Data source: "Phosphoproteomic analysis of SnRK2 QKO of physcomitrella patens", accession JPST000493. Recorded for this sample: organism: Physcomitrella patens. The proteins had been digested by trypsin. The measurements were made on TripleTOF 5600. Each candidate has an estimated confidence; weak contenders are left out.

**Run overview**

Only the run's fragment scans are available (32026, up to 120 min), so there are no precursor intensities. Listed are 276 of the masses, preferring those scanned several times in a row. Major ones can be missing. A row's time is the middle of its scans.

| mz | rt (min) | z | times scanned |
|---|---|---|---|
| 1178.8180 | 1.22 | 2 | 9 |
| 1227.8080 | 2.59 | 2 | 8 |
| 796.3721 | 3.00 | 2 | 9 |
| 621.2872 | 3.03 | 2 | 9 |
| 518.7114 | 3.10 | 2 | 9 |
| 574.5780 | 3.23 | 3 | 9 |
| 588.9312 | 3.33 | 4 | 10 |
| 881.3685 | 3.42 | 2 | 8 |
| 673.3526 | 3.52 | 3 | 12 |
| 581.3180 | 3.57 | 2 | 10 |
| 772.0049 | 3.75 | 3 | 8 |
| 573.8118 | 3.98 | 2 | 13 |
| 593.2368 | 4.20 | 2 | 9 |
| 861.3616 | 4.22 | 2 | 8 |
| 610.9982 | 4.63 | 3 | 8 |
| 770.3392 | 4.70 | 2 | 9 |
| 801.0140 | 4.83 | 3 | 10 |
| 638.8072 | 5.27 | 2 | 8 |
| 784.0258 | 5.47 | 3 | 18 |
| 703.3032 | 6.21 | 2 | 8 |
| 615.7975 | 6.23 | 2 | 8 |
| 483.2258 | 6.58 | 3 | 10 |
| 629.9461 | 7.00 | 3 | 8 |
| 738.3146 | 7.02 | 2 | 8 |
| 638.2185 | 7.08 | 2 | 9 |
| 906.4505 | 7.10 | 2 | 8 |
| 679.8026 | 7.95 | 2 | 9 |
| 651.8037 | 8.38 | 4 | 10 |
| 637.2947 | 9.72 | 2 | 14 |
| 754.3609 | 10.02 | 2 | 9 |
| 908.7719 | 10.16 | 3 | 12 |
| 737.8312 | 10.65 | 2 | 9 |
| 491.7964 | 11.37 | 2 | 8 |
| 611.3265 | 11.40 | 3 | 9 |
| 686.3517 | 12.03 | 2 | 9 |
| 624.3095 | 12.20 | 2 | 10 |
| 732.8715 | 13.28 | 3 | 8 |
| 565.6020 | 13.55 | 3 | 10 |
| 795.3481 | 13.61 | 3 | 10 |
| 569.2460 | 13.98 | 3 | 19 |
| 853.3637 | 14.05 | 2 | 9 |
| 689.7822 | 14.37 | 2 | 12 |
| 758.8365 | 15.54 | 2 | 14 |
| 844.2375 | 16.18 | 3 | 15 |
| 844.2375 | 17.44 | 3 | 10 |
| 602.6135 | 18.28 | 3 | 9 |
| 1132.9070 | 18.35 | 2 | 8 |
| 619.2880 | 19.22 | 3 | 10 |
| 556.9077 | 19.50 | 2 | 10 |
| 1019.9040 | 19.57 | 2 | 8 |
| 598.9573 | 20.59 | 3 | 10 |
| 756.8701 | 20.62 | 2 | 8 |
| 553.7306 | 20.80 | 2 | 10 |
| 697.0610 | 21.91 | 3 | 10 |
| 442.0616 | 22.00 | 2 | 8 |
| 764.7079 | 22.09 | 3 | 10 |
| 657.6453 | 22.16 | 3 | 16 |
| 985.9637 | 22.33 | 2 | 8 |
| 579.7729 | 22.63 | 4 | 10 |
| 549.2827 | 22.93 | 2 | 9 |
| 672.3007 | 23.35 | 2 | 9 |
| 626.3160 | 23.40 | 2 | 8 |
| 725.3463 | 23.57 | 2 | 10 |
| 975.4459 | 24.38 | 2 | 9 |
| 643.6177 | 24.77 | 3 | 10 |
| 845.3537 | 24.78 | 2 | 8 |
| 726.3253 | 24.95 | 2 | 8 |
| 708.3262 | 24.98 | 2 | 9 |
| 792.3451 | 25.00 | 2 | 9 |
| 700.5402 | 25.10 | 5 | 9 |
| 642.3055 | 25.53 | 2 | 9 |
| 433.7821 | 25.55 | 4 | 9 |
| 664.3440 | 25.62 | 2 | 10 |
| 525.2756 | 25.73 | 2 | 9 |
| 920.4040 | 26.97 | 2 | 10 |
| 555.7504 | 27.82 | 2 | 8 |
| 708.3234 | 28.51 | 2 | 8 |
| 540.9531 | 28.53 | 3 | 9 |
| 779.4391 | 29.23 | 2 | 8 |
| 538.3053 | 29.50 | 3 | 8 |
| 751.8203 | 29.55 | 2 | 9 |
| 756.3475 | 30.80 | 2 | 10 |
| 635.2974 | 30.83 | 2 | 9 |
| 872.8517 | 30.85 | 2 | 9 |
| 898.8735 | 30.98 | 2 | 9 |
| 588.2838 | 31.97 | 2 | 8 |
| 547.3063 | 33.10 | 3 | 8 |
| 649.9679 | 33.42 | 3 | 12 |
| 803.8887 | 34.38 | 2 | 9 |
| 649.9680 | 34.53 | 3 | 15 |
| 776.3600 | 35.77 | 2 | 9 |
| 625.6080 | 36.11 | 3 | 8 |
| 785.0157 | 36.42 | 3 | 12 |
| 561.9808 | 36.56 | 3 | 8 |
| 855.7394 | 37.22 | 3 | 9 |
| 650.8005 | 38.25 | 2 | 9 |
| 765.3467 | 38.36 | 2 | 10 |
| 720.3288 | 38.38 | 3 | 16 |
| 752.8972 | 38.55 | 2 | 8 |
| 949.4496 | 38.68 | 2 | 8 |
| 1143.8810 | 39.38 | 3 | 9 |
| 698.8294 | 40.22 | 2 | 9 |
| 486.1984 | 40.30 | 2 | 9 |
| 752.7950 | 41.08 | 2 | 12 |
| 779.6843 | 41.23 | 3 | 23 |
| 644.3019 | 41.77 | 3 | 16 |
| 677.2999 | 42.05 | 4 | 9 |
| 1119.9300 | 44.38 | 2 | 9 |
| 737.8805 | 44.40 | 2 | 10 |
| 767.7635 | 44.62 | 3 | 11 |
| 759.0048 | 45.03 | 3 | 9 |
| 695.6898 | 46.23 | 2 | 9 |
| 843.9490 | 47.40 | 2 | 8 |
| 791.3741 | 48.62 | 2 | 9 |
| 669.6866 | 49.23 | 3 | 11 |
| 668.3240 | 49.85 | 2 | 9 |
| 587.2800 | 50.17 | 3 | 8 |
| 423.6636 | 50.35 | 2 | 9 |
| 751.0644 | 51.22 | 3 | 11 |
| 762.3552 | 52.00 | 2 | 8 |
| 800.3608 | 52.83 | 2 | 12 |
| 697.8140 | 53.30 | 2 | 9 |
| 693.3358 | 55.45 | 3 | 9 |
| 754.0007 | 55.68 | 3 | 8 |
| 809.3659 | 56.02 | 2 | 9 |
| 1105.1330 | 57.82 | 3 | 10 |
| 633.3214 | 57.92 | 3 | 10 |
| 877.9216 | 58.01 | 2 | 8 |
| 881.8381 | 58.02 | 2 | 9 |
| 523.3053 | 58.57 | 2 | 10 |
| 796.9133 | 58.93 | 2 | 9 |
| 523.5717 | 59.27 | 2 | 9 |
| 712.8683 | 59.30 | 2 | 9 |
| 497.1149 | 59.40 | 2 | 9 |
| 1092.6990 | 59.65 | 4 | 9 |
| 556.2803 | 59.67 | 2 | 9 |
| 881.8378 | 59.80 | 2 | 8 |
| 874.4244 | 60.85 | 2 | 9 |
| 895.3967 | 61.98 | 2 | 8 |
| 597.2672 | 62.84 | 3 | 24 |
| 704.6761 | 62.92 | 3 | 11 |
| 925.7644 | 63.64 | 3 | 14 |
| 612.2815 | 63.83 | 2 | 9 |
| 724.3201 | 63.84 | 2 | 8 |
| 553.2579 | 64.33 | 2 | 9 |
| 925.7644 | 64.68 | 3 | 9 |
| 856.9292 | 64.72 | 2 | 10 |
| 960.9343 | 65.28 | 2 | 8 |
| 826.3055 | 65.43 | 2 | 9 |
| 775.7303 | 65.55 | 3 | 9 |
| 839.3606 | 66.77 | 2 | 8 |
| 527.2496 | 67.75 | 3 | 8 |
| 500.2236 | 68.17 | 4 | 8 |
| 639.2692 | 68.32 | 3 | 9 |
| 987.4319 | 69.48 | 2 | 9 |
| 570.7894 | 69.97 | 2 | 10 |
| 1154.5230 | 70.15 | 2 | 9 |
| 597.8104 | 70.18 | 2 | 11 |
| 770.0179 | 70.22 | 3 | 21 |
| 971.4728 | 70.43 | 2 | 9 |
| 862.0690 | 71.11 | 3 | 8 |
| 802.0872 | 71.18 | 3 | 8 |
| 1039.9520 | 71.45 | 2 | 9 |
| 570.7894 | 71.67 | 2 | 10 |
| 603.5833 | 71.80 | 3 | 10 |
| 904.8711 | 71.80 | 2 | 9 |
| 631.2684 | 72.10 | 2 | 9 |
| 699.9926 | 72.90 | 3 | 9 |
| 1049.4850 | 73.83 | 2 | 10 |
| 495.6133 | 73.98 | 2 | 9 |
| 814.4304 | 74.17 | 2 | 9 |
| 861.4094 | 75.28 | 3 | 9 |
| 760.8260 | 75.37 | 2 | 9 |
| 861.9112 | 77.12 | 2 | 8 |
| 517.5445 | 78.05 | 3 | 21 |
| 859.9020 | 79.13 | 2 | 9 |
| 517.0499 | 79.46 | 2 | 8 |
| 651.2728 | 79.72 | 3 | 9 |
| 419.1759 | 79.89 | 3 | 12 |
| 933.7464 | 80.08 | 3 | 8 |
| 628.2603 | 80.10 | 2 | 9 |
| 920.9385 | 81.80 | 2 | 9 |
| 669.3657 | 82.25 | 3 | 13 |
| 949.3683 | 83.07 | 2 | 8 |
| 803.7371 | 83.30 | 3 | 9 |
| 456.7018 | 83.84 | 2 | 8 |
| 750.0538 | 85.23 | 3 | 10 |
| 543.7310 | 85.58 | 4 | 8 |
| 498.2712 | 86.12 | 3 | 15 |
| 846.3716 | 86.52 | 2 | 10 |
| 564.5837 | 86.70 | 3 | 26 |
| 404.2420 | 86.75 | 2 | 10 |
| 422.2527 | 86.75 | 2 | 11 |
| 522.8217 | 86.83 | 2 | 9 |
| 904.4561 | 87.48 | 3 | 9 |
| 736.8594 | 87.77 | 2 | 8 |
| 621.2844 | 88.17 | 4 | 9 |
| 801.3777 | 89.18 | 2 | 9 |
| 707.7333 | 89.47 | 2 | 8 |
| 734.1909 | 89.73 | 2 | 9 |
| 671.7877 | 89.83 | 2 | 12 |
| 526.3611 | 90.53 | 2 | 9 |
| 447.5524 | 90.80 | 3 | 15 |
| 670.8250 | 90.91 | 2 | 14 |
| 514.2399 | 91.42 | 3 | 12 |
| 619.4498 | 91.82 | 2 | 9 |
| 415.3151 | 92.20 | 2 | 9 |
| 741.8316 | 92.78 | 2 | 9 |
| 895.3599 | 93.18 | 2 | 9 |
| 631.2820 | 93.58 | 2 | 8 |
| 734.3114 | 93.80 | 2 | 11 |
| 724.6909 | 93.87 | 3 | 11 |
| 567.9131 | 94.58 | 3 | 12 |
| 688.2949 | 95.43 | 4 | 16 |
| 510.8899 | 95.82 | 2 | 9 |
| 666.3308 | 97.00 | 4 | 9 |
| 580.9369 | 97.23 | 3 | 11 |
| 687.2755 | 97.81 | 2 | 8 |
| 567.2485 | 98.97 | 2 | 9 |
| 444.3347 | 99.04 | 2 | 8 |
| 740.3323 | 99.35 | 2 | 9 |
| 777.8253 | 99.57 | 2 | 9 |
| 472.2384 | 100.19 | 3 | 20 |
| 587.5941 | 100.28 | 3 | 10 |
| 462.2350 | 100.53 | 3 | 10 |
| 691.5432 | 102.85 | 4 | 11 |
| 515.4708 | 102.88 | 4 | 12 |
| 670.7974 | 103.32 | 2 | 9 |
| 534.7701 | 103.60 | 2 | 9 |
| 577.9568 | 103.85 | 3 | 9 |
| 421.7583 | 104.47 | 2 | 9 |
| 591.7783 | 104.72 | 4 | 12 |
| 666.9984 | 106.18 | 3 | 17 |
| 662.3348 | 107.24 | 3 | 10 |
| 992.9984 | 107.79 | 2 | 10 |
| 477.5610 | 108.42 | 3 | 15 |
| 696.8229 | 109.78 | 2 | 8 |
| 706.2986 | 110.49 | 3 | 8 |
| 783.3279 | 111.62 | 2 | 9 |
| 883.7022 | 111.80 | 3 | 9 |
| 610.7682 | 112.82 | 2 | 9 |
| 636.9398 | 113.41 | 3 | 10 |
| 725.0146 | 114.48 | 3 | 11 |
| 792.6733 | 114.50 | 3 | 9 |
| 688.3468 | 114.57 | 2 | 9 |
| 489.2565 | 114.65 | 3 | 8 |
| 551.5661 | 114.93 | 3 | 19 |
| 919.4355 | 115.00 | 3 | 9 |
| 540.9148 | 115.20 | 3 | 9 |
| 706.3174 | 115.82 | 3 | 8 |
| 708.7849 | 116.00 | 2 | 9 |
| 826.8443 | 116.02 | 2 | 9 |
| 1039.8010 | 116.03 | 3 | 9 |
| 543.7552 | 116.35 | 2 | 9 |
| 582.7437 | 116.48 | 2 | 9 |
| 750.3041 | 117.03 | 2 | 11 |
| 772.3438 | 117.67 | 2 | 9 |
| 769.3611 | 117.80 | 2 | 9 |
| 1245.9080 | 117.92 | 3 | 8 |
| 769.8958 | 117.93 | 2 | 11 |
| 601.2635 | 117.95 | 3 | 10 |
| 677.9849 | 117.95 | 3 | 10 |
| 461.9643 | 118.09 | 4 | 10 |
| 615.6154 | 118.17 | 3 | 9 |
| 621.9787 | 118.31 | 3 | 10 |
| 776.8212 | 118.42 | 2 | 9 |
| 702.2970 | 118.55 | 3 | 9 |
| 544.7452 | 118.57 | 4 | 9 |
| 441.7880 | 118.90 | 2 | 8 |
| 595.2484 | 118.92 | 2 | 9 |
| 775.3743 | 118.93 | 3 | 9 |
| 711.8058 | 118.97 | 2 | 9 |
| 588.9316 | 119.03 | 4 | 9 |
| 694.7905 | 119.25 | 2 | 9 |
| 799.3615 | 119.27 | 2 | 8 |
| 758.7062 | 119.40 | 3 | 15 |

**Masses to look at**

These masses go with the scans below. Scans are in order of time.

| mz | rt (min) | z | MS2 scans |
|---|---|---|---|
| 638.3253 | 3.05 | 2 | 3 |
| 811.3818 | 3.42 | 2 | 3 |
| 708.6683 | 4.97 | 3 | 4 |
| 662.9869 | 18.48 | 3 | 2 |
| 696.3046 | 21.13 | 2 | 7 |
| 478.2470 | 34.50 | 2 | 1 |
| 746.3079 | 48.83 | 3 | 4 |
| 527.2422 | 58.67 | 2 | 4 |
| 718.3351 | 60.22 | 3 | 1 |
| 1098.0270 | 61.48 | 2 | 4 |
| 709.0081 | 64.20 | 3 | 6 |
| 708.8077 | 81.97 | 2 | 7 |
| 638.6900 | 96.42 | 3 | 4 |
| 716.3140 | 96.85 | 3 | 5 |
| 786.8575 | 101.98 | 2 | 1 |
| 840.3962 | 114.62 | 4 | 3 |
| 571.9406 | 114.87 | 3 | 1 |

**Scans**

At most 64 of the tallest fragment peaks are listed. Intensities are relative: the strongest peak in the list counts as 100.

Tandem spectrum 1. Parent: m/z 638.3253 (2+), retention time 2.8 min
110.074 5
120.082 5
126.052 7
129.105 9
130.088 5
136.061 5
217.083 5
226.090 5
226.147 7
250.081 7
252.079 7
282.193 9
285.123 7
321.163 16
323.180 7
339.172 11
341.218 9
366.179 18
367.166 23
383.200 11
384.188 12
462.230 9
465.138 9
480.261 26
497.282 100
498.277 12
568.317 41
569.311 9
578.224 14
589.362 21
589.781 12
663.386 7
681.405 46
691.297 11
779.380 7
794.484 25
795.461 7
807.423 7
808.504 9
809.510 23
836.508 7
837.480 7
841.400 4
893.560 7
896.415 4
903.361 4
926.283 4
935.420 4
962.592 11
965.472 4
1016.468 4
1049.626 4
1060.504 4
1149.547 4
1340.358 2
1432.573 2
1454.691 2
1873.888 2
Assigned peaks: 497.282 (y4), 568.317 (y5 +A), 681.405 (y6 +L), 794.484 (y7 +L), 893.560 (y8 +V), 779.380 (b7), 383.200 (y3-NH3), 480.261 (y4-NH3), 962.592 (y9-H3PO4), 1049.626 (y10-H3PO4), 285.123 (b3-H3PO4), 384.188 (b4-H3PO4), 465.138 (b4-NH3), 578.224 (b5-NH3), 691.297 (b6-NH3)
Candidates:
#1 QSS[+79.9663]VLLAPPQR (confidence 75%)
#2 QS[+79.9663]SVLLAPPQR (confidence 25%)

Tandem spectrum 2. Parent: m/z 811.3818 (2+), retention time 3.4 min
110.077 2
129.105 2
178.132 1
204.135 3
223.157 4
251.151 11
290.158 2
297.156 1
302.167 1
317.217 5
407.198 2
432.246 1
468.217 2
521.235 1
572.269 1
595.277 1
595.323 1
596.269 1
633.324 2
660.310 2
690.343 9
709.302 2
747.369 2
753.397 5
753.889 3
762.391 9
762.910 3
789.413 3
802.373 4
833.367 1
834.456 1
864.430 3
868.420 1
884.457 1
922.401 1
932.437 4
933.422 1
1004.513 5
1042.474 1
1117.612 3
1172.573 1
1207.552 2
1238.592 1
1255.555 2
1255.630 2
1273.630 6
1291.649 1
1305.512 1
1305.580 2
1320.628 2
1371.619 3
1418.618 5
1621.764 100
Assigned peaks: 204.135 (y2 +GK), 317.217 (y3 +I), 432.246 (y4 +D), 633.324 (y6 +NS), 690.343 (y7 +G), 789.413 (y8 +V), 1004.513 (y10 +SQ), 1371.619 (y13 +SS[+79.9663]L), 251.151 (b2 +HL), 833.367 (b7), 932.437 (b8 +V), 1418.618 (b13), 1273.630 (y13-H3PO4), 834.456 (b8-H3PO4), 223.157 (a2), 762.391 (p-H3PO4++), 802.373 (p-H2O++), 1621.764 (p)
Candidates:
#1 HLSS[+79.9663]LSQVGNSDIGK (confidence 60%)
#2 HLS[+79.9663]SLSQVGNSDIGK (confidence 40%)

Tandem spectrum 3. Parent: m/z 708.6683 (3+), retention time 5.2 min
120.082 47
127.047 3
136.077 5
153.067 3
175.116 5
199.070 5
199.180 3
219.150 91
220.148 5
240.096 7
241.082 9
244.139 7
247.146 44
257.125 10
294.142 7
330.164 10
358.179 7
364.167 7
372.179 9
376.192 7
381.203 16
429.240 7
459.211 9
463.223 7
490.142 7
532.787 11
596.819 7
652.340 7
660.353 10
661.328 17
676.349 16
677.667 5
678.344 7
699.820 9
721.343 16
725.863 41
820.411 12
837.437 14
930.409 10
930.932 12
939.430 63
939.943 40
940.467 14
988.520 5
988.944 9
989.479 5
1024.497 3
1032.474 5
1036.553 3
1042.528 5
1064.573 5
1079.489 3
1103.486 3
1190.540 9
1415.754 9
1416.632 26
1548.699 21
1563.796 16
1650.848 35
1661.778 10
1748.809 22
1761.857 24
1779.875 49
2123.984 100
Assigned peaks: 175.116 (y1 +R), 240.096 (y3++ +HS[+79.9663]), 1548.699 (y13), 1661.778 (y14 +L), 1748.809 (y15 +S), 939.430 (y16++ +E), 988.944 (y17++ +V), 247.146 (b2 +FV), 376.192 (b3 +E), 463.223 (b4 +S), 244.139 (y2-H3PO4), 381.203 (y3-H3PO4), 837.437 (y8-H3PO4), 459.211 (y8-H2O++), 1064.573 (y10-H3PO4), 532.787 (y10-H3PO4++), 596.819 (y11-H3PO4++), 661.328 (y12-H3PO4++), 725.863 (y13-H3PO4++), 1563.796 (y14-H3PO4), 1650.848 (y15-H3PO4), 1779.875 (y16-H3PO4), 930.409 (y16-H2O++), 930.932 (y16-NH3++), 358.179 (b3-H2O), 219.150 (a2), 2123.984 (p), 257.125 (internal QQ), 330.164 (internal ESL), 372.179 (internal LEE), 120.082 (Imm-F)
Candidates:
#1 FVESLEEQQVVSGGRHS[+79.9663]R (confidence 90%)
#2 FVESLEEQQVVS[+79.9663]GGRHSR (confidence 10%)

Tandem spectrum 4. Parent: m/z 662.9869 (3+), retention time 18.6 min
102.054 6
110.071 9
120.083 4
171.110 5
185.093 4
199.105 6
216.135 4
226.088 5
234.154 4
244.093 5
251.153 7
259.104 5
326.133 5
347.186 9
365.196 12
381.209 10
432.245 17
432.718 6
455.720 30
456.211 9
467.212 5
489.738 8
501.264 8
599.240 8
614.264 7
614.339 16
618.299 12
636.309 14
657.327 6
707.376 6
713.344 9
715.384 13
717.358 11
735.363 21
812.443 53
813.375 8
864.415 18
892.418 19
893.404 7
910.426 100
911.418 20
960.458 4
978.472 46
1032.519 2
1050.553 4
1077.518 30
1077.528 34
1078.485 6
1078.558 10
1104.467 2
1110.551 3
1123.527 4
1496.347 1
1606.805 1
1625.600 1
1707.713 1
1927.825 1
Assigned peaks: 432.245 (y4), 599.240 (y5 +S[+79.9663]), 813.375 (y7 +TL), 910.426 (y8 +P), 455.720 (y8++), 1123.527 (y10 +NV), 251.153 (b2 +HL), 365.196 (b3 +N), 636.309 (b6 +PSS), 864.415 (b8 +VE), 432.718 (b8++), 978.472 (b9 +N), 489.738 (b9++), 1077.528 (b10 +V), 216.135 (y2-H2O), 501.264 (y5-H3PO4), 614.339 (y6-H3PO4), 715.384 (y7-H3PO4), 812.443 (y8-H3PO4), 892.418 (y8-H2O), 893.404 (y8-NH3), 347.186 (b3-H2O), 618.299 (b6-H2O), 717.358 (b7-H2O), 960.458 (b9-H2O), 657.327 (p-NH3+++), 185.093 (internal PS), 199.105 (internal PT), 244.093 (internal EN), 102.054 (Imm-E), 110.071 (Imm-H)
Candidates:
#1 HLNPSSVENVPTLS[+79.9663]PTSK (confidence 99%)

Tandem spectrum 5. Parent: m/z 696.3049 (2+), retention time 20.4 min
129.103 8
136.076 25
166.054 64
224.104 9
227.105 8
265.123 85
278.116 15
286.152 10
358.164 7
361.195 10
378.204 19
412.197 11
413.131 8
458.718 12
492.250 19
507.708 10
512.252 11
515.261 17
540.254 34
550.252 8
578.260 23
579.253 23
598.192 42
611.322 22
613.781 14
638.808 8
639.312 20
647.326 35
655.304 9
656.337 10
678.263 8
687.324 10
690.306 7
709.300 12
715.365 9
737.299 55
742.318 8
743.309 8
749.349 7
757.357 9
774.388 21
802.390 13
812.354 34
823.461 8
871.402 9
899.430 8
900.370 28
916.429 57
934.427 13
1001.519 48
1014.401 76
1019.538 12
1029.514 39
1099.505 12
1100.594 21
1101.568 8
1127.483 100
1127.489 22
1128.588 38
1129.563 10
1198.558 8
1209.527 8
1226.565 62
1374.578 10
Assigned peaks: 166.054 (y1 +M[+15.9949]), 265.123 (y2 +V), 378.204 (y3 +I), 492.250 (y4 +N), 655.304 (y5 +Y), 286.152 (b2 +RE), 737.299 (b6), 900.370 (b7 +Y), 1014.401 (b8 +N), 507.708 (b8++), 1127.489 (b9 +I), 1226.565 (b10 +V), 613.781 (b10++), 412.197 (b4-H3PO4), 540.254 (b5-H3PO4), 639.312 (b6-H3PO4), 802.390 (b7-H3PO4), 916.429 (b8-H3PO4), 458.718 (b8-H3PO4++), 1029.514 (b9-H3PO4), 515.261 (b9-H3PO4++), 1128.588 (b10-H3PO4), 1209.527 (b10-NH3), 709.300 (a6), 1198.558 (a10), 647.326 (p-H3PO4++), 278.116 (internal YN), 136.076 (Imm-Y)
Candidates:
#1 REGS[+79.9663]QVYNIVM[+15.9949] (confidence 99%)

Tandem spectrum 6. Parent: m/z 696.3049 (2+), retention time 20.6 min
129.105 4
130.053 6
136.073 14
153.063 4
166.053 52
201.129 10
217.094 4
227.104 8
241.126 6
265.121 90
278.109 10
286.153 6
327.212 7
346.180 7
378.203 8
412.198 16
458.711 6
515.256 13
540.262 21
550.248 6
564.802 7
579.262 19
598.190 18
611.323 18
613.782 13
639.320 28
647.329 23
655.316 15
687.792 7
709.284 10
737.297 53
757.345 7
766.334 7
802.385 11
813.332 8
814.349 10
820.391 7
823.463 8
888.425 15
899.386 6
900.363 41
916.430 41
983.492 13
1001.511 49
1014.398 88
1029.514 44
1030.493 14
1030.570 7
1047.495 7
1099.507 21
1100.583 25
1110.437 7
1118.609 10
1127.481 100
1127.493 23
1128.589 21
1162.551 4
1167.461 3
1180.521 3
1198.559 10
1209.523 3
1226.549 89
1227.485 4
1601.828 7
The same precursor as scan 5 and at about the same time. Recurring here: scan 5's b8, b9, b10, b10++, y1, y2, y3 and y5.
Assigned peaks: 166.053 (y1 +M[+15.9949]), 265.121 (y2 +V), 378.203 (y3 +I), 655.316 (y5 +YN), 286.153 (b2 +RE), 737.297 (b6), 900.363 (b7 +Y), 1014.398 (b8 +N), 1127.493 (b9 +I), 1226.549 (b10 +V), 613.782 (b10++), 412.198 (b4-H3PO4), 540.262 (b5-H3PO4), 639.320 (b6-H3PO4), 802.385 (b7-H3PO4), 916.430 (b8-H3PO4), 458.711 (b8-H3PO4++), 1029.514 (b9-H3PO4), 515.256 (b9-H3PO4++), 1128.589 (b10-H3PO4), 1209.523 (b10-NH3), 564.802 (b10-H3PO4++), 1198.559 (a10), 647.329 (p-H3PO4++), 687.792 (p-NH3++)
Candidates:
#1 REGS[+79.9663]QVYNIVM[+15.9949] (confidence 99%)

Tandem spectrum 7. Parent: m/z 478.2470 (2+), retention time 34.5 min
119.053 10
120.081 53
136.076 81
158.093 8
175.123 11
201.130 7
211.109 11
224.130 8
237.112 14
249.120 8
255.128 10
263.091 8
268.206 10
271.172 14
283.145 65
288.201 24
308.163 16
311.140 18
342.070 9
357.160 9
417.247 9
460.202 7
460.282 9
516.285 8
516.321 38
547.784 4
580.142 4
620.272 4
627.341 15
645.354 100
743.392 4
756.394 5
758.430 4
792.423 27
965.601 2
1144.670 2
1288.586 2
Assigned peaks: 288.201 (y2 +LR), 417.247 (y3 +E), 516.321 (y4 +V), 645.354 (y5 +E), 792.423 (y6 +F), 311.140 (b2 +YF), 158.093 (y1-NH3), 271.172 (y2-NH3), 627.341 (y5-H2O), 283.145 (a2), 120.081 (Imm-F), 136.076 (Imm-Y)
Candidates:
#1 YFEVELR (confidence 99%)

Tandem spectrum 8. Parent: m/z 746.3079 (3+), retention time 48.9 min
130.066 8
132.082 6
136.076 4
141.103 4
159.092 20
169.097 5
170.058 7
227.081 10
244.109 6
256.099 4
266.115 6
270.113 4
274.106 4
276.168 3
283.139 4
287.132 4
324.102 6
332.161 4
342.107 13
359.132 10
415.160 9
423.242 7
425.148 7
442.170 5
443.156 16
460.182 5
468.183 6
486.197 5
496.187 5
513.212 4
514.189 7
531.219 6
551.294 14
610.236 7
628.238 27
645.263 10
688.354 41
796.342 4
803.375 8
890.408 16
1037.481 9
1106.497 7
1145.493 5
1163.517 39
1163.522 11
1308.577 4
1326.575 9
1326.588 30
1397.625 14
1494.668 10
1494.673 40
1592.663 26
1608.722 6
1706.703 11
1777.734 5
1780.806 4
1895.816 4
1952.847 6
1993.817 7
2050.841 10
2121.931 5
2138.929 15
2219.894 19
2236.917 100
Assigned peaks: 276.168 (y2 +TR), 423.242 (y3 +F), 551.294 (y4 +Q), 688.354 (y5 +H), 803.375 (y6 +D), 890.408 (y7 +S), 1037.481 (y8 +F), 1592.663 (y13), 1706.703 (y14 +N), 1777.734 (y15 +A), 1993.817 (y17 +DT), 2050.841 (y18 +G), 244.109 (b2 +WG), 359.132 (b3 +D), 460.182 (b4 +T), 531.219 (b5 +A), 645.263 (b6 +N), 1106.497 (y9-H3PO4), 1163.522 (y10-H3PO4), 1326.588 (y11-H3PO4), 1397.625 (y12-H3PO4), 1494.673 (y13-H3PO4), 1608.722 (y14-H3PO4), 1780.806 (y16-H3PO4), 1895.816 (y17-H3PO4), 1952.847 (y18-H3PO4), 442.170 (b4-H2O), 513.212 (b5-H2O), 628.238 (b6-NH3), 796.342 (b8-NH3), 2236.917 (p), 141.103 (internal PA-CO), 169.097 (internal PA), 274.106 (internal GDT), 283.139 (internal ANP), 332.161 (internal PAY), 468.183 (internal SDHQ), 136.076 (Imm-Y), 159.092 (Imm-W)
Candidates:
#1 WGDTANPAYGS[+79.9663]FSDHQFTR (confidence 99%)

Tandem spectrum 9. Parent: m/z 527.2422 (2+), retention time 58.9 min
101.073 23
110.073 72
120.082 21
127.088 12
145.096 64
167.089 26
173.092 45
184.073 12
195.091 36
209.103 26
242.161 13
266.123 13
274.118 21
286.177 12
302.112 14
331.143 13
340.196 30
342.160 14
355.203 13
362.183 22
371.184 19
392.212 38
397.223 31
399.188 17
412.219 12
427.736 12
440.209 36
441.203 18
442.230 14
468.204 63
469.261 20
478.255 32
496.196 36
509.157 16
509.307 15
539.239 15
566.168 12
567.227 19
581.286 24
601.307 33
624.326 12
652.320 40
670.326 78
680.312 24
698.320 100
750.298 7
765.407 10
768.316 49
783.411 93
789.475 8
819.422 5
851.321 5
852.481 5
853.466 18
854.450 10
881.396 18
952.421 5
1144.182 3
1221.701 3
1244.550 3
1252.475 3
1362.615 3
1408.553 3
Assigned peaks: 340.196 (y3 +HAL), 397.223 (y4 +G), 601.307 (y6 +GF), 768.316 (y7 +S[+79.9663]), 881.396 (y8 +I), 441.203 (y8++), 952.421 (y9 +A), 173.092 (b2 +TA), 286.177 (b3 +I), 670.326 (y7-H3PO4), 750.298 (y7-H2O), 783.411 (y8-H3PO4), 392.212 (y8-H3PO4++), 854.450 (y9-H3PO4), 427.736 (y9-H3PO4++), 355.203 (b4-H3PO4), 412.219 (b5-H3PO4), 145.096 (a2), 478.255 (p-H3PO4++), 209.103 (internal HA), 266.123 (internal GHA), 110.073 (Imm-H), 120.082 (Imm-F)
Candidates:
#1 TAIS[+79.9663]GFGHAL (confidence 99%)

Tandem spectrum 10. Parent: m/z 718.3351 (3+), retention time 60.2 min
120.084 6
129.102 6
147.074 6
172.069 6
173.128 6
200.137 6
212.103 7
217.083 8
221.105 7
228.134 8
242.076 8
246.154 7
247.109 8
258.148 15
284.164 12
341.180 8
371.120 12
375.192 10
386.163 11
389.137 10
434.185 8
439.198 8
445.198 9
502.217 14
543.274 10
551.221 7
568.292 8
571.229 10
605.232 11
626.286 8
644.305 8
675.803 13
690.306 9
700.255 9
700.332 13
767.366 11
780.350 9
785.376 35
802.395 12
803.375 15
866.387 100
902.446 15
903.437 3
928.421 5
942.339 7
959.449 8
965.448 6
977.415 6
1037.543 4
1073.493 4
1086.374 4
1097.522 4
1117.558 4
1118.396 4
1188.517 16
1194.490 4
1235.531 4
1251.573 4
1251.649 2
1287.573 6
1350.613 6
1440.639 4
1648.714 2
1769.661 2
Assigned peaks: 866.387 (y7), 965.448 (y8 +V), 1251.573 (y11 +GND), 626.286 (y11++), 1350.613 (y12 +V), 675.803 (y12++), 389.137 (b4), 502.217 (b5 +L), 690.306 (b7 +ST), 803.375 (b8 +I), 902.446 (b9 +V), 1073.493 (b11 +GN), 1188.517 (b12 +D), 129.102 (y1-H2O), 802.395 (y7-CH4SO), 242.076 (b3-H2O), 371.120 (b4-H2O), 571.229 (b6-H2O), 785.376 (b8-H2O), 217.083 (internal SE), 247.109 (internal M[+15.9949]V), 386.163 (internal VGND)
Candidates:
#1 DGSELSTIVGNDVSEQM[+15.9949]VQ[+0.9840]K (confidence 45%)
#2 DGSELSTIVGNDVSEQ[+0.9840]M[+15.9949]VQK (confidence 40%)
#3 another sequence or form (confidence 15%)

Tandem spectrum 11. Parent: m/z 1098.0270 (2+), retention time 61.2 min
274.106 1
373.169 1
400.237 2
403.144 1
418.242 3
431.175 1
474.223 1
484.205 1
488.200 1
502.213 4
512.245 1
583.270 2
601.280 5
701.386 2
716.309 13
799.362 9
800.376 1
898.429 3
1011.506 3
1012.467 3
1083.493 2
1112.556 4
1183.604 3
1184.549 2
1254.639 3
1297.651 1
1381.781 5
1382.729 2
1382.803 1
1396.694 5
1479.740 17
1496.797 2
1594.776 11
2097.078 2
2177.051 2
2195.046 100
Assigned peaks: 512.245 (y4), 799.362 (y7 +SAE), 898.429 (y8 +V), 1011.506 (y9 +L), 1112.556 (y10 +T), 1183.604 (y11 +A), 1254.639 (y12 +A), 1479.740 (y14 +PQ), 1594.776 (y15 +D), 431.175 (b4), 502.213 (b5 +A), 601.280 (b6 +V), 716.309 (b7 +D), 1012.467 (b10 +PQA), 1083.493 (b11 +A), 1184.549 (b12 +T), 1297.651 (b13 +L), 1396.694 (b14 +V), 701.386 (y7-H3PO4), 1381.781 (y14-H3PO4), 1496.797 (y15-H3PO4), 484.205 (b5-H2O), 583.270 (b6-H2O), 474.223 (a5), 2195.046 (p), 274.106 (internal SDA), 373.169 (internal SDAV), 403.144 (internal ESDA)
Candidates:
#1 VESDAVDPQAATLVSAES[+79.9663]VVK (confidence 95%)

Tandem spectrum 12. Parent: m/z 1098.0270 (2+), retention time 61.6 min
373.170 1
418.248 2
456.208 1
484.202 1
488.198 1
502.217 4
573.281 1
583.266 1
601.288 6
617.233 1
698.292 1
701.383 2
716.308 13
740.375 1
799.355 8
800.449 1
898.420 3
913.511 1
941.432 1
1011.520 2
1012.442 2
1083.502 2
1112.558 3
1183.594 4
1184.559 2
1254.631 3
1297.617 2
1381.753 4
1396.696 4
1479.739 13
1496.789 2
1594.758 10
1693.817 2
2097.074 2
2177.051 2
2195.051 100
Same precursor as scan 11 and at about the same time. Shared peaks include that scan's y7, y8, y9, y10, y11, y12, y14 and y15.
Assigned peaks: 799.355 (y7), 898.420 (y8 +V), 1011.520 (y9 +L), 1112.558 (y10 +T), 1183.594 (y11 +A), 1254.631 (y12 +A), 1479.739 (y14 +PQ), 740.375 (y14++), 1594.758 (y15 +D), 1693.817 (y16 +V), 502.217 (b5), 601.288 (b6 +V), 716.308 (b7 +D), 941.432 (b9 +PQ), 1012.442 (b10 +A), 1083.502 (b11 +A), 1184.559 (b12 +T), 1297.617 (b13 +L), 1396.696 (b14 +V), 701.383 (y7-H3PO4), 800.449 (y8-H3PO4), 1381.753 (y14-H3PO4), 1496.789 (y15-H3PO4), 484.202 (b5-H2O), 583.266 (b6-H2O), 698.292 (b7-H2O), 2195.051 (p), 373.170 (internal SDAV)
Candidates:
#1 VESDAVDPQAATLVSAES[+79.9663]VVK (confidence 60%)
#2 VESDAVDPQAATLVS[+79.9663]AESVVK (confidence 30%)

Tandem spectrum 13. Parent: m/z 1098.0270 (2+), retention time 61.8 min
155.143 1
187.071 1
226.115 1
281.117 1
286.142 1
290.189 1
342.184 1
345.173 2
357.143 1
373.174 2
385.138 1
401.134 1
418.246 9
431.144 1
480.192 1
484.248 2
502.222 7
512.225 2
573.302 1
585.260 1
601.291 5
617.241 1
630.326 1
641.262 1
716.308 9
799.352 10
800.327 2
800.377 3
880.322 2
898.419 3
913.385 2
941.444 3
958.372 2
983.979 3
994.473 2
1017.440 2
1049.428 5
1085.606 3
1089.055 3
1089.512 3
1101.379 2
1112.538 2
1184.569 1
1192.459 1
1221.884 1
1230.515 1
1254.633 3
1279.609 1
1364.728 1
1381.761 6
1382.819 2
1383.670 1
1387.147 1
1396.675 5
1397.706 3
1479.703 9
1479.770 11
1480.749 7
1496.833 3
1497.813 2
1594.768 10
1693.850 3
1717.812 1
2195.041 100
Same precursor as scan 11. Shared peaks include that scan's b7, b14, y7, y8, y10, y12, y14 and y15.
Assigned peaks: 799.352 (y7), 898.419 (y8 +V), 1112.538 (y10 +TL), 1254.633 (y12 +AA), 1479.770 (y14 +PQ), 1594.768 (y15 +D), 1693.850 (y16 +V), 983.979 (y19++ +SDA), 502.222 (b5), 601.291 (b6 +V), 716.308 (b7 +D), 1396.675 (b14), 994.473 (y9-NH3), 1085.606 (y11-H3PO4), 1381.761 (y14-H3PO4), 1279.609 (b13-H2O), 1089.512 (p-NH3++), 2195.041 (p), 286.142 (internal DAV), 373.174 (internal SDAV)
Candidates:
#1 VESDAVDPQAATLVSAES[+79.9663]VVK (confidence 70%)
#2 VESDAVDPQAATLVS[+79.9663]AESVVK (confidence 20%)

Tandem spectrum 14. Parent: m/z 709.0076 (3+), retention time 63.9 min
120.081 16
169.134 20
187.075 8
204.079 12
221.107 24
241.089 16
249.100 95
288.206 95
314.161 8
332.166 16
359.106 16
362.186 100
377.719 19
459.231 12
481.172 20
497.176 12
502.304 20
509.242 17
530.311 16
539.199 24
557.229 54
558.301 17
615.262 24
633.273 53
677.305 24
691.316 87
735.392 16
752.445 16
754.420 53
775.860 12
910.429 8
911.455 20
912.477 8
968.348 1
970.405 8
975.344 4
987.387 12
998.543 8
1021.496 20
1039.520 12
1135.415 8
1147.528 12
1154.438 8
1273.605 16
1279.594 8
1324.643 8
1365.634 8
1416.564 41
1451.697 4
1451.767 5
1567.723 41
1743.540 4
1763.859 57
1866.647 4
Assigned peaks: 754.420 (y6), 377.719 (y6++), 1567.723 (y13), 1763.859 (y15 +PV), 249.100 (b2 +[-17.0265]-QH), 362.186 (b3 +L), 459.231 (b4 +P), 558.301 (b5 +V), 1039.520 (y9-H3PO4), 1365.634 (y11-H2O), 735.392 (y13-H3PO4++), 775.860 (y13-NH3++), 1273.605 (b12-H3PO4), 677.305 (b12-H2O++), 221.107 (a2), 530.311 (a5), 120.081 (Imm-F)
Candidates:
#1 [-17.0265]-QHLPVPSFVESS[+79.9663]PPRQEK (confidence 70%)
#2 [-17.0265]-QHLPVPSFVES[+79.9663]SPPRQEK (confidence 15%)
#3 another sequence or form (confidence 15%)

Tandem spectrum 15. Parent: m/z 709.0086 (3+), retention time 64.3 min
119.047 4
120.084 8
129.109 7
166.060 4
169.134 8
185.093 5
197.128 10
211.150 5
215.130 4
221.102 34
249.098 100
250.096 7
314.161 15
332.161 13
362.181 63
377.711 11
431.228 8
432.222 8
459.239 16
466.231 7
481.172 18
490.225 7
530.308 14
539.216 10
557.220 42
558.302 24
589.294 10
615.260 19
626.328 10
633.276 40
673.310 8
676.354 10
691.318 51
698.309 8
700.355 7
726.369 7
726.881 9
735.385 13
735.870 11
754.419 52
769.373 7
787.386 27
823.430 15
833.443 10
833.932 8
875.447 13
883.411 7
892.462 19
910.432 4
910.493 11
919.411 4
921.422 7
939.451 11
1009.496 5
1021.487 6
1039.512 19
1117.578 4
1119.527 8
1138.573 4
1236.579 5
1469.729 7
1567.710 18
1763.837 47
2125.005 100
Assigned peaks: 754.419 (y6), 377.711 (y6++), 921.422 (y7 +S[+79.9663]), 1236.579 (y10 +VES), 1567.710 (y13 +PSF), 1763.837 (y15 +PV), 249.098 (b2 +[-17.0265]-QH), 362.181 (b3 +L), 459.239 (b4 +P), 558.302 (b5 +V), 1117.578 (b10), 823.430 (y7-H3PO4), 1039.512 (y9-H3PO4), 1138.573 (y10-H3PO4), 1469.729 (y13-H3PO4), 735.385 (y13-H3PO4++), 833.443 (y15-H3PO4++), 221.102 (a2), 530.308 (a5), 676.354 (p-H3PO4+++), 2125.005 (p), 169.134 (internal PV-CO), 185.093 (internal PS), 197.128 (internal PV), 332.161 (internal PSF), 431.228 (internal VPSF)
Candidates:
#1 [-17.0265]-QHLPVPSFVESS[+79.9663]PPRQEK (confidence 98%)

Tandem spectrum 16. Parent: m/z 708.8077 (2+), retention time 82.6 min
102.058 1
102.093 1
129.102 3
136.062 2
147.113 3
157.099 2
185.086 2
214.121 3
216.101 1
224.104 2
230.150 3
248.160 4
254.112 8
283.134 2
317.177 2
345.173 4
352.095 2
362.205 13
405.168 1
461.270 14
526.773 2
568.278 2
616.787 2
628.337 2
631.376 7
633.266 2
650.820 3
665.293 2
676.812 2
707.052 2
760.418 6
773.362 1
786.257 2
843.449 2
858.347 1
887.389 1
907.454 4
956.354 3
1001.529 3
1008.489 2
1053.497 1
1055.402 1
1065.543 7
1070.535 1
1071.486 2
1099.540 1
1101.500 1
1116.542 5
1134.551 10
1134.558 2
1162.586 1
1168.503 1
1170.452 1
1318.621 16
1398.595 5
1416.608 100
Assigned peaks: 147.113 (y1 +K), 248.160 (y2 +T), 362.205 (y3 +N), 461.270 (y4 +V), 631.376 (y6 +GI), 760.418 (y7 +E), 907.454 (y8 +M[+15.9949]), 1008.489 (y9 +T), 1065.543 (y10 +G), 665.293 (y12++ +PS[+79.9663]), 352.095 (b3 +SPS[+79.9663]), 956.354 (b9), 1055.402 (b10 +V), 129.102 (y1-H2O), 230.150 (y2-H2O), 345.173 (y3-NH3), 1001.529 (y10-CH4SO), 1134.551 (y11-H3PO4), 254.112 (b3-H3PO4), 1071.486 (b11-H3PO4), 157.099 (a2), 676.812 (p-CH4SO++), 1416.608 (p)
Candidates:
#1 SPS[+79.9663]GTM[+15.9949]EGIVNTK (confidence 85%)
#2 S[+79.9663]PSGTM[+15.9949]EGIVNTK (confidence 15%)

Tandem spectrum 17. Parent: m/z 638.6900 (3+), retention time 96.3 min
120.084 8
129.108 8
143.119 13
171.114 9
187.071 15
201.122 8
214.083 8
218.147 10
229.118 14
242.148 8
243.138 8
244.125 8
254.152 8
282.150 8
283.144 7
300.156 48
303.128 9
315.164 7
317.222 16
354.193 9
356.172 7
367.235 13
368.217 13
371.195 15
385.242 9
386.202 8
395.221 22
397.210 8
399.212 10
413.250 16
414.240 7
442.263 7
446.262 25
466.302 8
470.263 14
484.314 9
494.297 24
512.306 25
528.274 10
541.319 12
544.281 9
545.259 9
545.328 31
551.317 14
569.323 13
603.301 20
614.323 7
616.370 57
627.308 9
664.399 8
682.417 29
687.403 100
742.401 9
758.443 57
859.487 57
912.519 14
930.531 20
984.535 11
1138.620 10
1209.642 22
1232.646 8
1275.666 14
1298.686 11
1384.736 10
Assigned peaks: 218.147 (y2 +AK), 317.222 (y3 +V), 446.262 (y4 +E), 545.328 (y5 +V), 616.370 (y6 +A), 687.403 (y7 +A), 758.443 (y8 +A), 859.487 (y9 +T), 930.531 (y10 +A), 1232.646 (y14), 187.071 (b2 +EG), 300.156 (b3 +L), 512.306 (b5 +LV), 569.323 (b6 +G), 682.417 (b7 +I), 984.535 (b11), 1298.686 (b15), 201.122 (y2-NH3), 912.519 (y10-H2O), 1384.736 (y16-H2O), 742.401 (y17-H2O++), 282.150 (b3-H2O), 395.221 (b4-H2O), 494.297 (b5-H2O), 551.317 (b6-H2O), 664.399 (b7-H2O), 1138.620 (b13-H2O), 1209.642 (b14-H2O), 484.314 (a5), 143.119 (internal GL-CO), 171.114 (internal GL), 229.118 (internal VE), 242.148 (internal AAV), 303.128 (internal SSGA), 315.164 (internal AATA), 371.195 (internal AAVE)
Candidates:
#1 EGLLVGISSGAATAAAVEVAK (confidence 99%)

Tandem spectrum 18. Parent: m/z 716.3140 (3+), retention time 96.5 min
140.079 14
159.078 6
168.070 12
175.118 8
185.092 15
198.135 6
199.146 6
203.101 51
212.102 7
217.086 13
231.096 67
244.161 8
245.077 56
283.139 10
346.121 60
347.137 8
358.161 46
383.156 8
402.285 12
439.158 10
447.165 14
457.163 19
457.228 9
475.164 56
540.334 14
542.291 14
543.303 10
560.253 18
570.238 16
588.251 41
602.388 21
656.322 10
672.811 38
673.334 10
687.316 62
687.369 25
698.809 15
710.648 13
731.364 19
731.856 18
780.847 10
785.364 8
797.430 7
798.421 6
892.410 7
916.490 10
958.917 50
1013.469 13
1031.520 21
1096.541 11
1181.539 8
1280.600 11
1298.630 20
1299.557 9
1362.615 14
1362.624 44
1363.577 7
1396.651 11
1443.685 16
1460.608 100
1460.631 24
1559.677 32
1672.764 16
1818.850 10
Assigned peaks: 175.118 (y1 +R), 402.285 (y3 +VK), 656.322 (y5 +SS[+79.9663]), 785.364 (y6 +E), 1363.577 (y11), 1460.608 (y12 +P), 1559.677 (y13 +V), 1672.764 (y14 +I), 958.917 (y16++ +DE), 231.096 (b2 +TE), 346.121 (b3 +D), 475.164 (b4 +E), 588.251 (b5 +I), 687.316 (b6 +V), 687.369 (y6-H3PO4), 916.490 (y8-H3PO4), 1031.520 (y9-H3PO4), 1299.557 (y11-CH4SO), 1362.624 (y12-H3PO4), 731.364 (y13-H3PO4++), 892.410 (y15-H2O++), 1818.850 (y16-H3PO4), 457.163 (b4-H2O), 570.238 (b5-H2O), 203.101 (a2), 560.253 (a5), 710.648 (p-NH3+++), 185.092 (internal PS), 245.077 (internal ED), 358.161 (internal DEI), 457.228 (internal DEIV)
Candidates:
#1 TEDEIVPSM[+15.9949]DTQESS[+79.9663]VKR (confidence 55%)
#2 TEDEIVPSM[+15.9949]DTQES[+79.9663]SVKR (confidence 40%)

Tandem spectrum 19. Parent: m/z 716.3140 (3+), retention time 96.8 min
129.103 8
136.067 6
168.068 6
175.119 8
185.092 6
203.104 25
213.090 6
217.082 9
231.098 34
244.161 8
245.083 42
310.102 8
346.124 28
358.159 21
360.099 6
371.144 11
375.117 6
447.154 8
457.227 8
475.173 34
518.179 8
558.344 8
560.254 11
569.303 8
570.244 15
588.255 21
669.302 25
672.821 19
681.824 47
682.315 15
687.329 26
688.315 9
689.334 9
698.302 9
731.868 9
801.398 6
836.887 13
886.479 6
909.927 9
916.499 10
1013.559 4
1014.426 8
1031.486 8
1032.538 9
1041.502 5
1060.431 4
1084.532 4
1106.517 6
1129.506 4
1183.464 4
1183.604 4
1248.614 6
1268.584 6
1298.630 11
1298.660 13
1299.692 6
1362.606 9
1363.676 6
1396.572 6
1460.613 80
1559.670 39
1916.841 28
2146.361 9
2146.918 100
Assigned peaks: 175.119 (y1 +R), 1129.506 (y9), 1460.613 (y12 +PSM[+15.9949]), 1559.670 (y13 +V), 836.887 (y14++ +I), 1916.841 (y16 +DE), 231.098 (b2 +TE), 346.124 (b3 +D), 475.173 (b4 +E), 588.255 (b5 +I), 687.329 (b6 +V), 558.344 (y5-H3PO4), 916.499 (y8-H3PO4), 1362.606 (y12-H3PO4), 681.824 (y12-H3PO4++), 909.927 (y16-H3PO4++), 1014.426 (y17-H2O++), 213.090 (b2-H2O), 570.244 (b5-H2O), 669.302 (b6-H2O), 203.104 (a2), 560.254 (a5), 2146.918 (p), 185.092 (internal PS), 217.082 (internal DT), 358.159 (internal DEI), 447.154 (internal PSM[+15.9949]D)
Candidates:
#1 TEDEIVPSM[+15.9949]DTQES[+79.9663]SVKR (confidence 50%)
#2 TEDEIVPSM[+15.9949]DTQESS[+79.9663]VKR (confidence 45%)

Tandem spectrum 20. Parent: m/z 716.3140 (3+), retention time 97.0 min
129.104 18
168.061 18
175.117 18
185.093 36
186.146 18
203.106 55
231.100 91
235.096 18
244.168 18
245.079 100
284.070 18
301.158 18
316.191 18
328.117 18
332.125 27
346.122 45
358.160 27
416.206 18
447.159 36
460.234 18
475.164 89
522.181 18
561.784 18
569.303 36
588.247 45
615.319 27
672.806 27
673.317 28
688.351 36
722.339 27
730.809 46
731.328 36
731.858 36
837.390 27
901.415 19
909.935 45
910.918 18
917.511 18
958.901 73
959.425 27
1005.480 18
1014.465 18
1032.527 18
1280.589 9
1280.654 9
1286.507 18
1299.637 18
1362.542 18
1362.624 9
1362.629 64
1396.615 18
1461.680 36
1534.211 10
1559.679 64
Assigned peaks: 175.117 (y1 +R), 1014.465 (y8), 730.809 (y12++), 1559.679 (y13 +V), 901.415 (y15++ +EI), 958.901 (y16++ +D), 231.100 (b2 +TE), 346.122 (b3 +D), 475.164 (b4 +E), 588.247 (b5 +I), 1362.629 (y12-H3PO4), 1396.615 (y12-CH4SO), 1461.680 (y13-H3PO4), 909.935 (y16-H3PO4++), 328.117 (b3-H2O), 203.106 (a2), 185.093 (internal PS), 245.079 (internal ED), 332.125 (internal PSM[+15.9949]), 358.160 (internal DEI)
Candidates:
#1 TEDEIVPSM[+15.9949]DTQES[+79.9663]SVKR (confidence 50%)
#2 TEDEIVPSM[+15.9949]DTQESS[+79.9663]VKR (confidence 30%)
#3 TEDEIVPSM[+15.9949]DT[+79.9663]QESSVKR (confidence 10%)
#4 another sequence or form (confidence 10%)

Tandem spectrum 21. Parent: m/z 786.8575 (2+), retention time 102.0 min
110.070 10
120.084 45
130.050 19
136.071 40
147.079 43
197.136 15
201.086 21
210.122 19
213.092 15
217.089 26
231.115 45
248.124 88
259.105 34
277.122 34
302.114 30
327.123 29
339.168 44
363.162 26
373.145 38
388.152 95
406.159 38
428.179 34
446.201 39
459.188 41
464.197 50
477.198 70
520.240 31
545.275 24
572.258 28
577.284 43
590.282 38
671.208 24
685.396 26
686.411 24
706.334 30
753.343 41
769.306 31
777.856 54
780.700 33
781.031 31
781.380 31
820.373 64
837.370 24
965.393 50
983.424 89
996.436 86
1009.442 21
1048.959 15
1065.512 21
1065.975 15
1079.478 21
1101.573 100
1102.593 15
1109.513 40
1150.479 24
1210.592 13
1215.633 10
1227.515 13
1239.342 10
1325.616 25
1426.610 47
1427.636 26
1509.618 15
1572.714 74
Assigned peaks: 147.079 (y1 +Q), 248.124 (y2 +T), 464.197 (y4 +TD), 577.284 (y5 +L), 706.334 (y6 +E), 820.373 (y7 +N), 983.424 (y8 +Y), 277.122 (b2 +EF), 406.159 (b3 +E), 477.198 (b4 +A), 590.282 (b5 +I), 753.343 (b6 +Y), 996.436 (b8 +NE), 1109.513 (b9 +L), 1426.610 (b12 +TDT), 130.050 (y1-NH3), 1079.478 (y9-NH3), 259.105 (b2-H2O), 388.152 (b3-H2O), 459.188 (b4-H2O), 777.856 (p-H2O++), 1572.714 (p), 201.086 (internal EA), 520.240 (internal IYNE), 120.084 (Imm-F)
Candidates:
#1 EFEAIYNELTDTQ (confidence 99%)

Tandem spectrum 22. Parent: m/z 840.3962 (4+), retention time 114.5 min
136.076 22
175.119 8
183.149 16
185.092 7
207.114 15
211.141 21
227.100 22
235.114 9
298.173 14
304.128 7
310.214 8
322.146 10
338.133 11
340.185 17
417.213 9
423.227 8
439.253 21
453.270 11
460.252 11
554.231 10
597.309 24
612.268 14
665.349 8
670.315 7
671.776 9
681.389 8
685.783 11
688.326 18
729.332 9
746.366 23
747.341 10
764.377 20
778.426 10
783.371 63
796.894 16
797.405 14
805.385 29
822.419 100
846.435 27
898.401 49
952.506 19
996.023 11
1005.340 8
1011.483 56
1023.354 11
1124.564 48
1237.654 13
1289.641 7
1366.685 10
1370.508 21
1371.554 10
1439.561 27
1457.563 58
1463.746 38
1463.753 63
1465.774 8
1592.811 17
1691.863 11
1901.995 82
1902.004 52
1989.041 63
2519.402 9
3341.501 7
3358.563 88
Assigned peaks: 175.119 (y1 +R), 460.252 (y4 +GID), 597.309 (y5 +H), 783.371 (y7 +GE), 898.401 (y8 +D), 1011.483 (y9 +L), 1124.564 (y10 +L), 1237.654 (y11 +I), 1366.685 (y12 +E), 1463.746 (y13 +P), 1592.811 (y14 +E), 796.894 (y14++), 1691.863 (y15 +V), 846.435 (y15++), 1901.995 (y17 +PI), 1989.041 (y18 +S), 322.146 (b3 +YAS), 1457.563 (b11), 304.128 (b3-H2O), 417.213 (b4-H2O), 1439.561 (b11-H2O), 207.114 (a2), 3358.563 (p), 185.092 (internal SP), 227.100 (internal EP), 298.173 (internal LSP), 310.214 (internal PIV), 340.185 (internal PEI), 439.253 (internal PIVE), 453.270 (internal PEIL), 665.349 (internal PIVEPE), 136.076 (Imm-Y)
Candidates:
#1 YASIC[+305.0682]QDNGLSPIVEPEILLDGEHGIDR (confidence 75%)
#2 another sequence or form (confidence 25%)

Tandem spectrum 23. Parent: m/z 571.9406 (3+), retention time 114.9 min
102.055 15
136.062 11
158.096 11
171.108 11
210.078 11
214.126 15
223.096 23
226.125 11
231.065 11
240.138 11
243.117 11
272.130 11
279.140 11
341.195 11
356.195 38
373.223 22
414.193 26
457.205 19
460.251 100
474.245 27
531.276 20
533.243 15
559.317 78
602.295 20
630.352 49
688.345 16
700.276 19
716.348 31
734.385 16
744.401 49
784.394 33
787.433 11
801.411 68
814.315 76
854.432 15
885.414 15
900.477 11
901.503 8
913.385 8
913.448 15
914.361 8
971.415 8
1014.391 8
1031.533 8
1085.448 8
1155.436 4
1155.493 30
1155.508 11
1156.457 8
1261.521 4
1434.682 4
Assigned peaks: 373.223 (y3 +PTR), 460.251 (y4 +S), 559.317 (y5 +V), 630.352 (y6 +A), 744.401 (y7 +N), 801.411 (y8 +G), 900.477 (y9 +V), 700.276 (b6), 814.315 (b7 +N), 913.385 (b8 +V), 457.205 (b8++), 1155.493 (b11 +GNA), 356.195 (y3-NH3), 784.394 (y8-NH3), 474.245 (b4-H3PO4), 531.276 (b5-H3PO4), 602.295 (b6-H3PO4), 716.348 (b7-H3PO4)
Candidates:
#1 TRS[+79.9663]FGANVGNAVSPTR (confidence 75%)
#2 T[+79.9663]RSFGANVGNAVSPTR (confidence 25%)

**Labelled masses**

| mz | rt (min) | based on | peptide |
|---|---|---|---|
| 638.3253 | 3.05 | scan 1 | QSS[+79.9663]VLLAPPQR (site uncertain) |
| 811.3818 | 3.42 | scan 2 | HLSS[+79.9663]LSQVGNSDIGK (site uncertain) |
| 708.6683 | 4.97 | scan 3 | FVESLEEQQVVSGGRHS[+79.9663]R (site uncertain) |
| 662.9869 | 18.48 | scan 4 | HLNPSSVENVPTLS[+79.9663]PTSK |
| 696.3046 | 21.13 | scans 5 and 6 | REGS[+79.9663]QVYNIVM[+15.9949] |
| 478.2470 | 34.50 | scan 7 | YFEVELR |
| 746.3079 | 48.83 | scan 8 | WGDTANPAYGS[+79.9663]FSDHQFTR |
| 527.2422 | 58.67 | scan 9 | TAIS[+79.9663]GFGHAL |
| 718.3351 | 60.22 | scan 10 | DGSELSTIVGNDVSEQM[+15.9949]VQ[+0.9840]K (site uncertain) |
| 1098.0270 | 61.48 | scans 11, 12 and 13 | VESDAVDPQAATLVSAES[+79.9663]VVK |
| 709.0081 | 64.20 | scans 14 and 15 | [-17.0265]-QHLPVPSFVESS[+79.9663]PPRQEK |
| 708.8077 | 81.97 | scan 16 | SPS[+79.9663]GTM[+15.9949]EGIVNTK (site uncertain) |
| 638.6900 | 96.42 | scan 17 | EGLLVGISSGAATAAAVEVAK |
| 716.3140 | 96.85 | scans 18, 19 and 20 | TEDEIVPSM[+15.9949]DTQESS[+79.9663]VKR (site uncertain) |
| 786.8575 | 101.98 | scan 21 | EFEAIYNELTDTQ |
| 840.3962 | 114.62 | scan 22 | YASIC[+305.0682]QDNGLSPIVEPEILLDGEHGIDR (uncertain) |
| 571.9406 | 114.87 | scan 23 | TRS[+79.9663]FGANVGNAVSPTR (site uncertain) |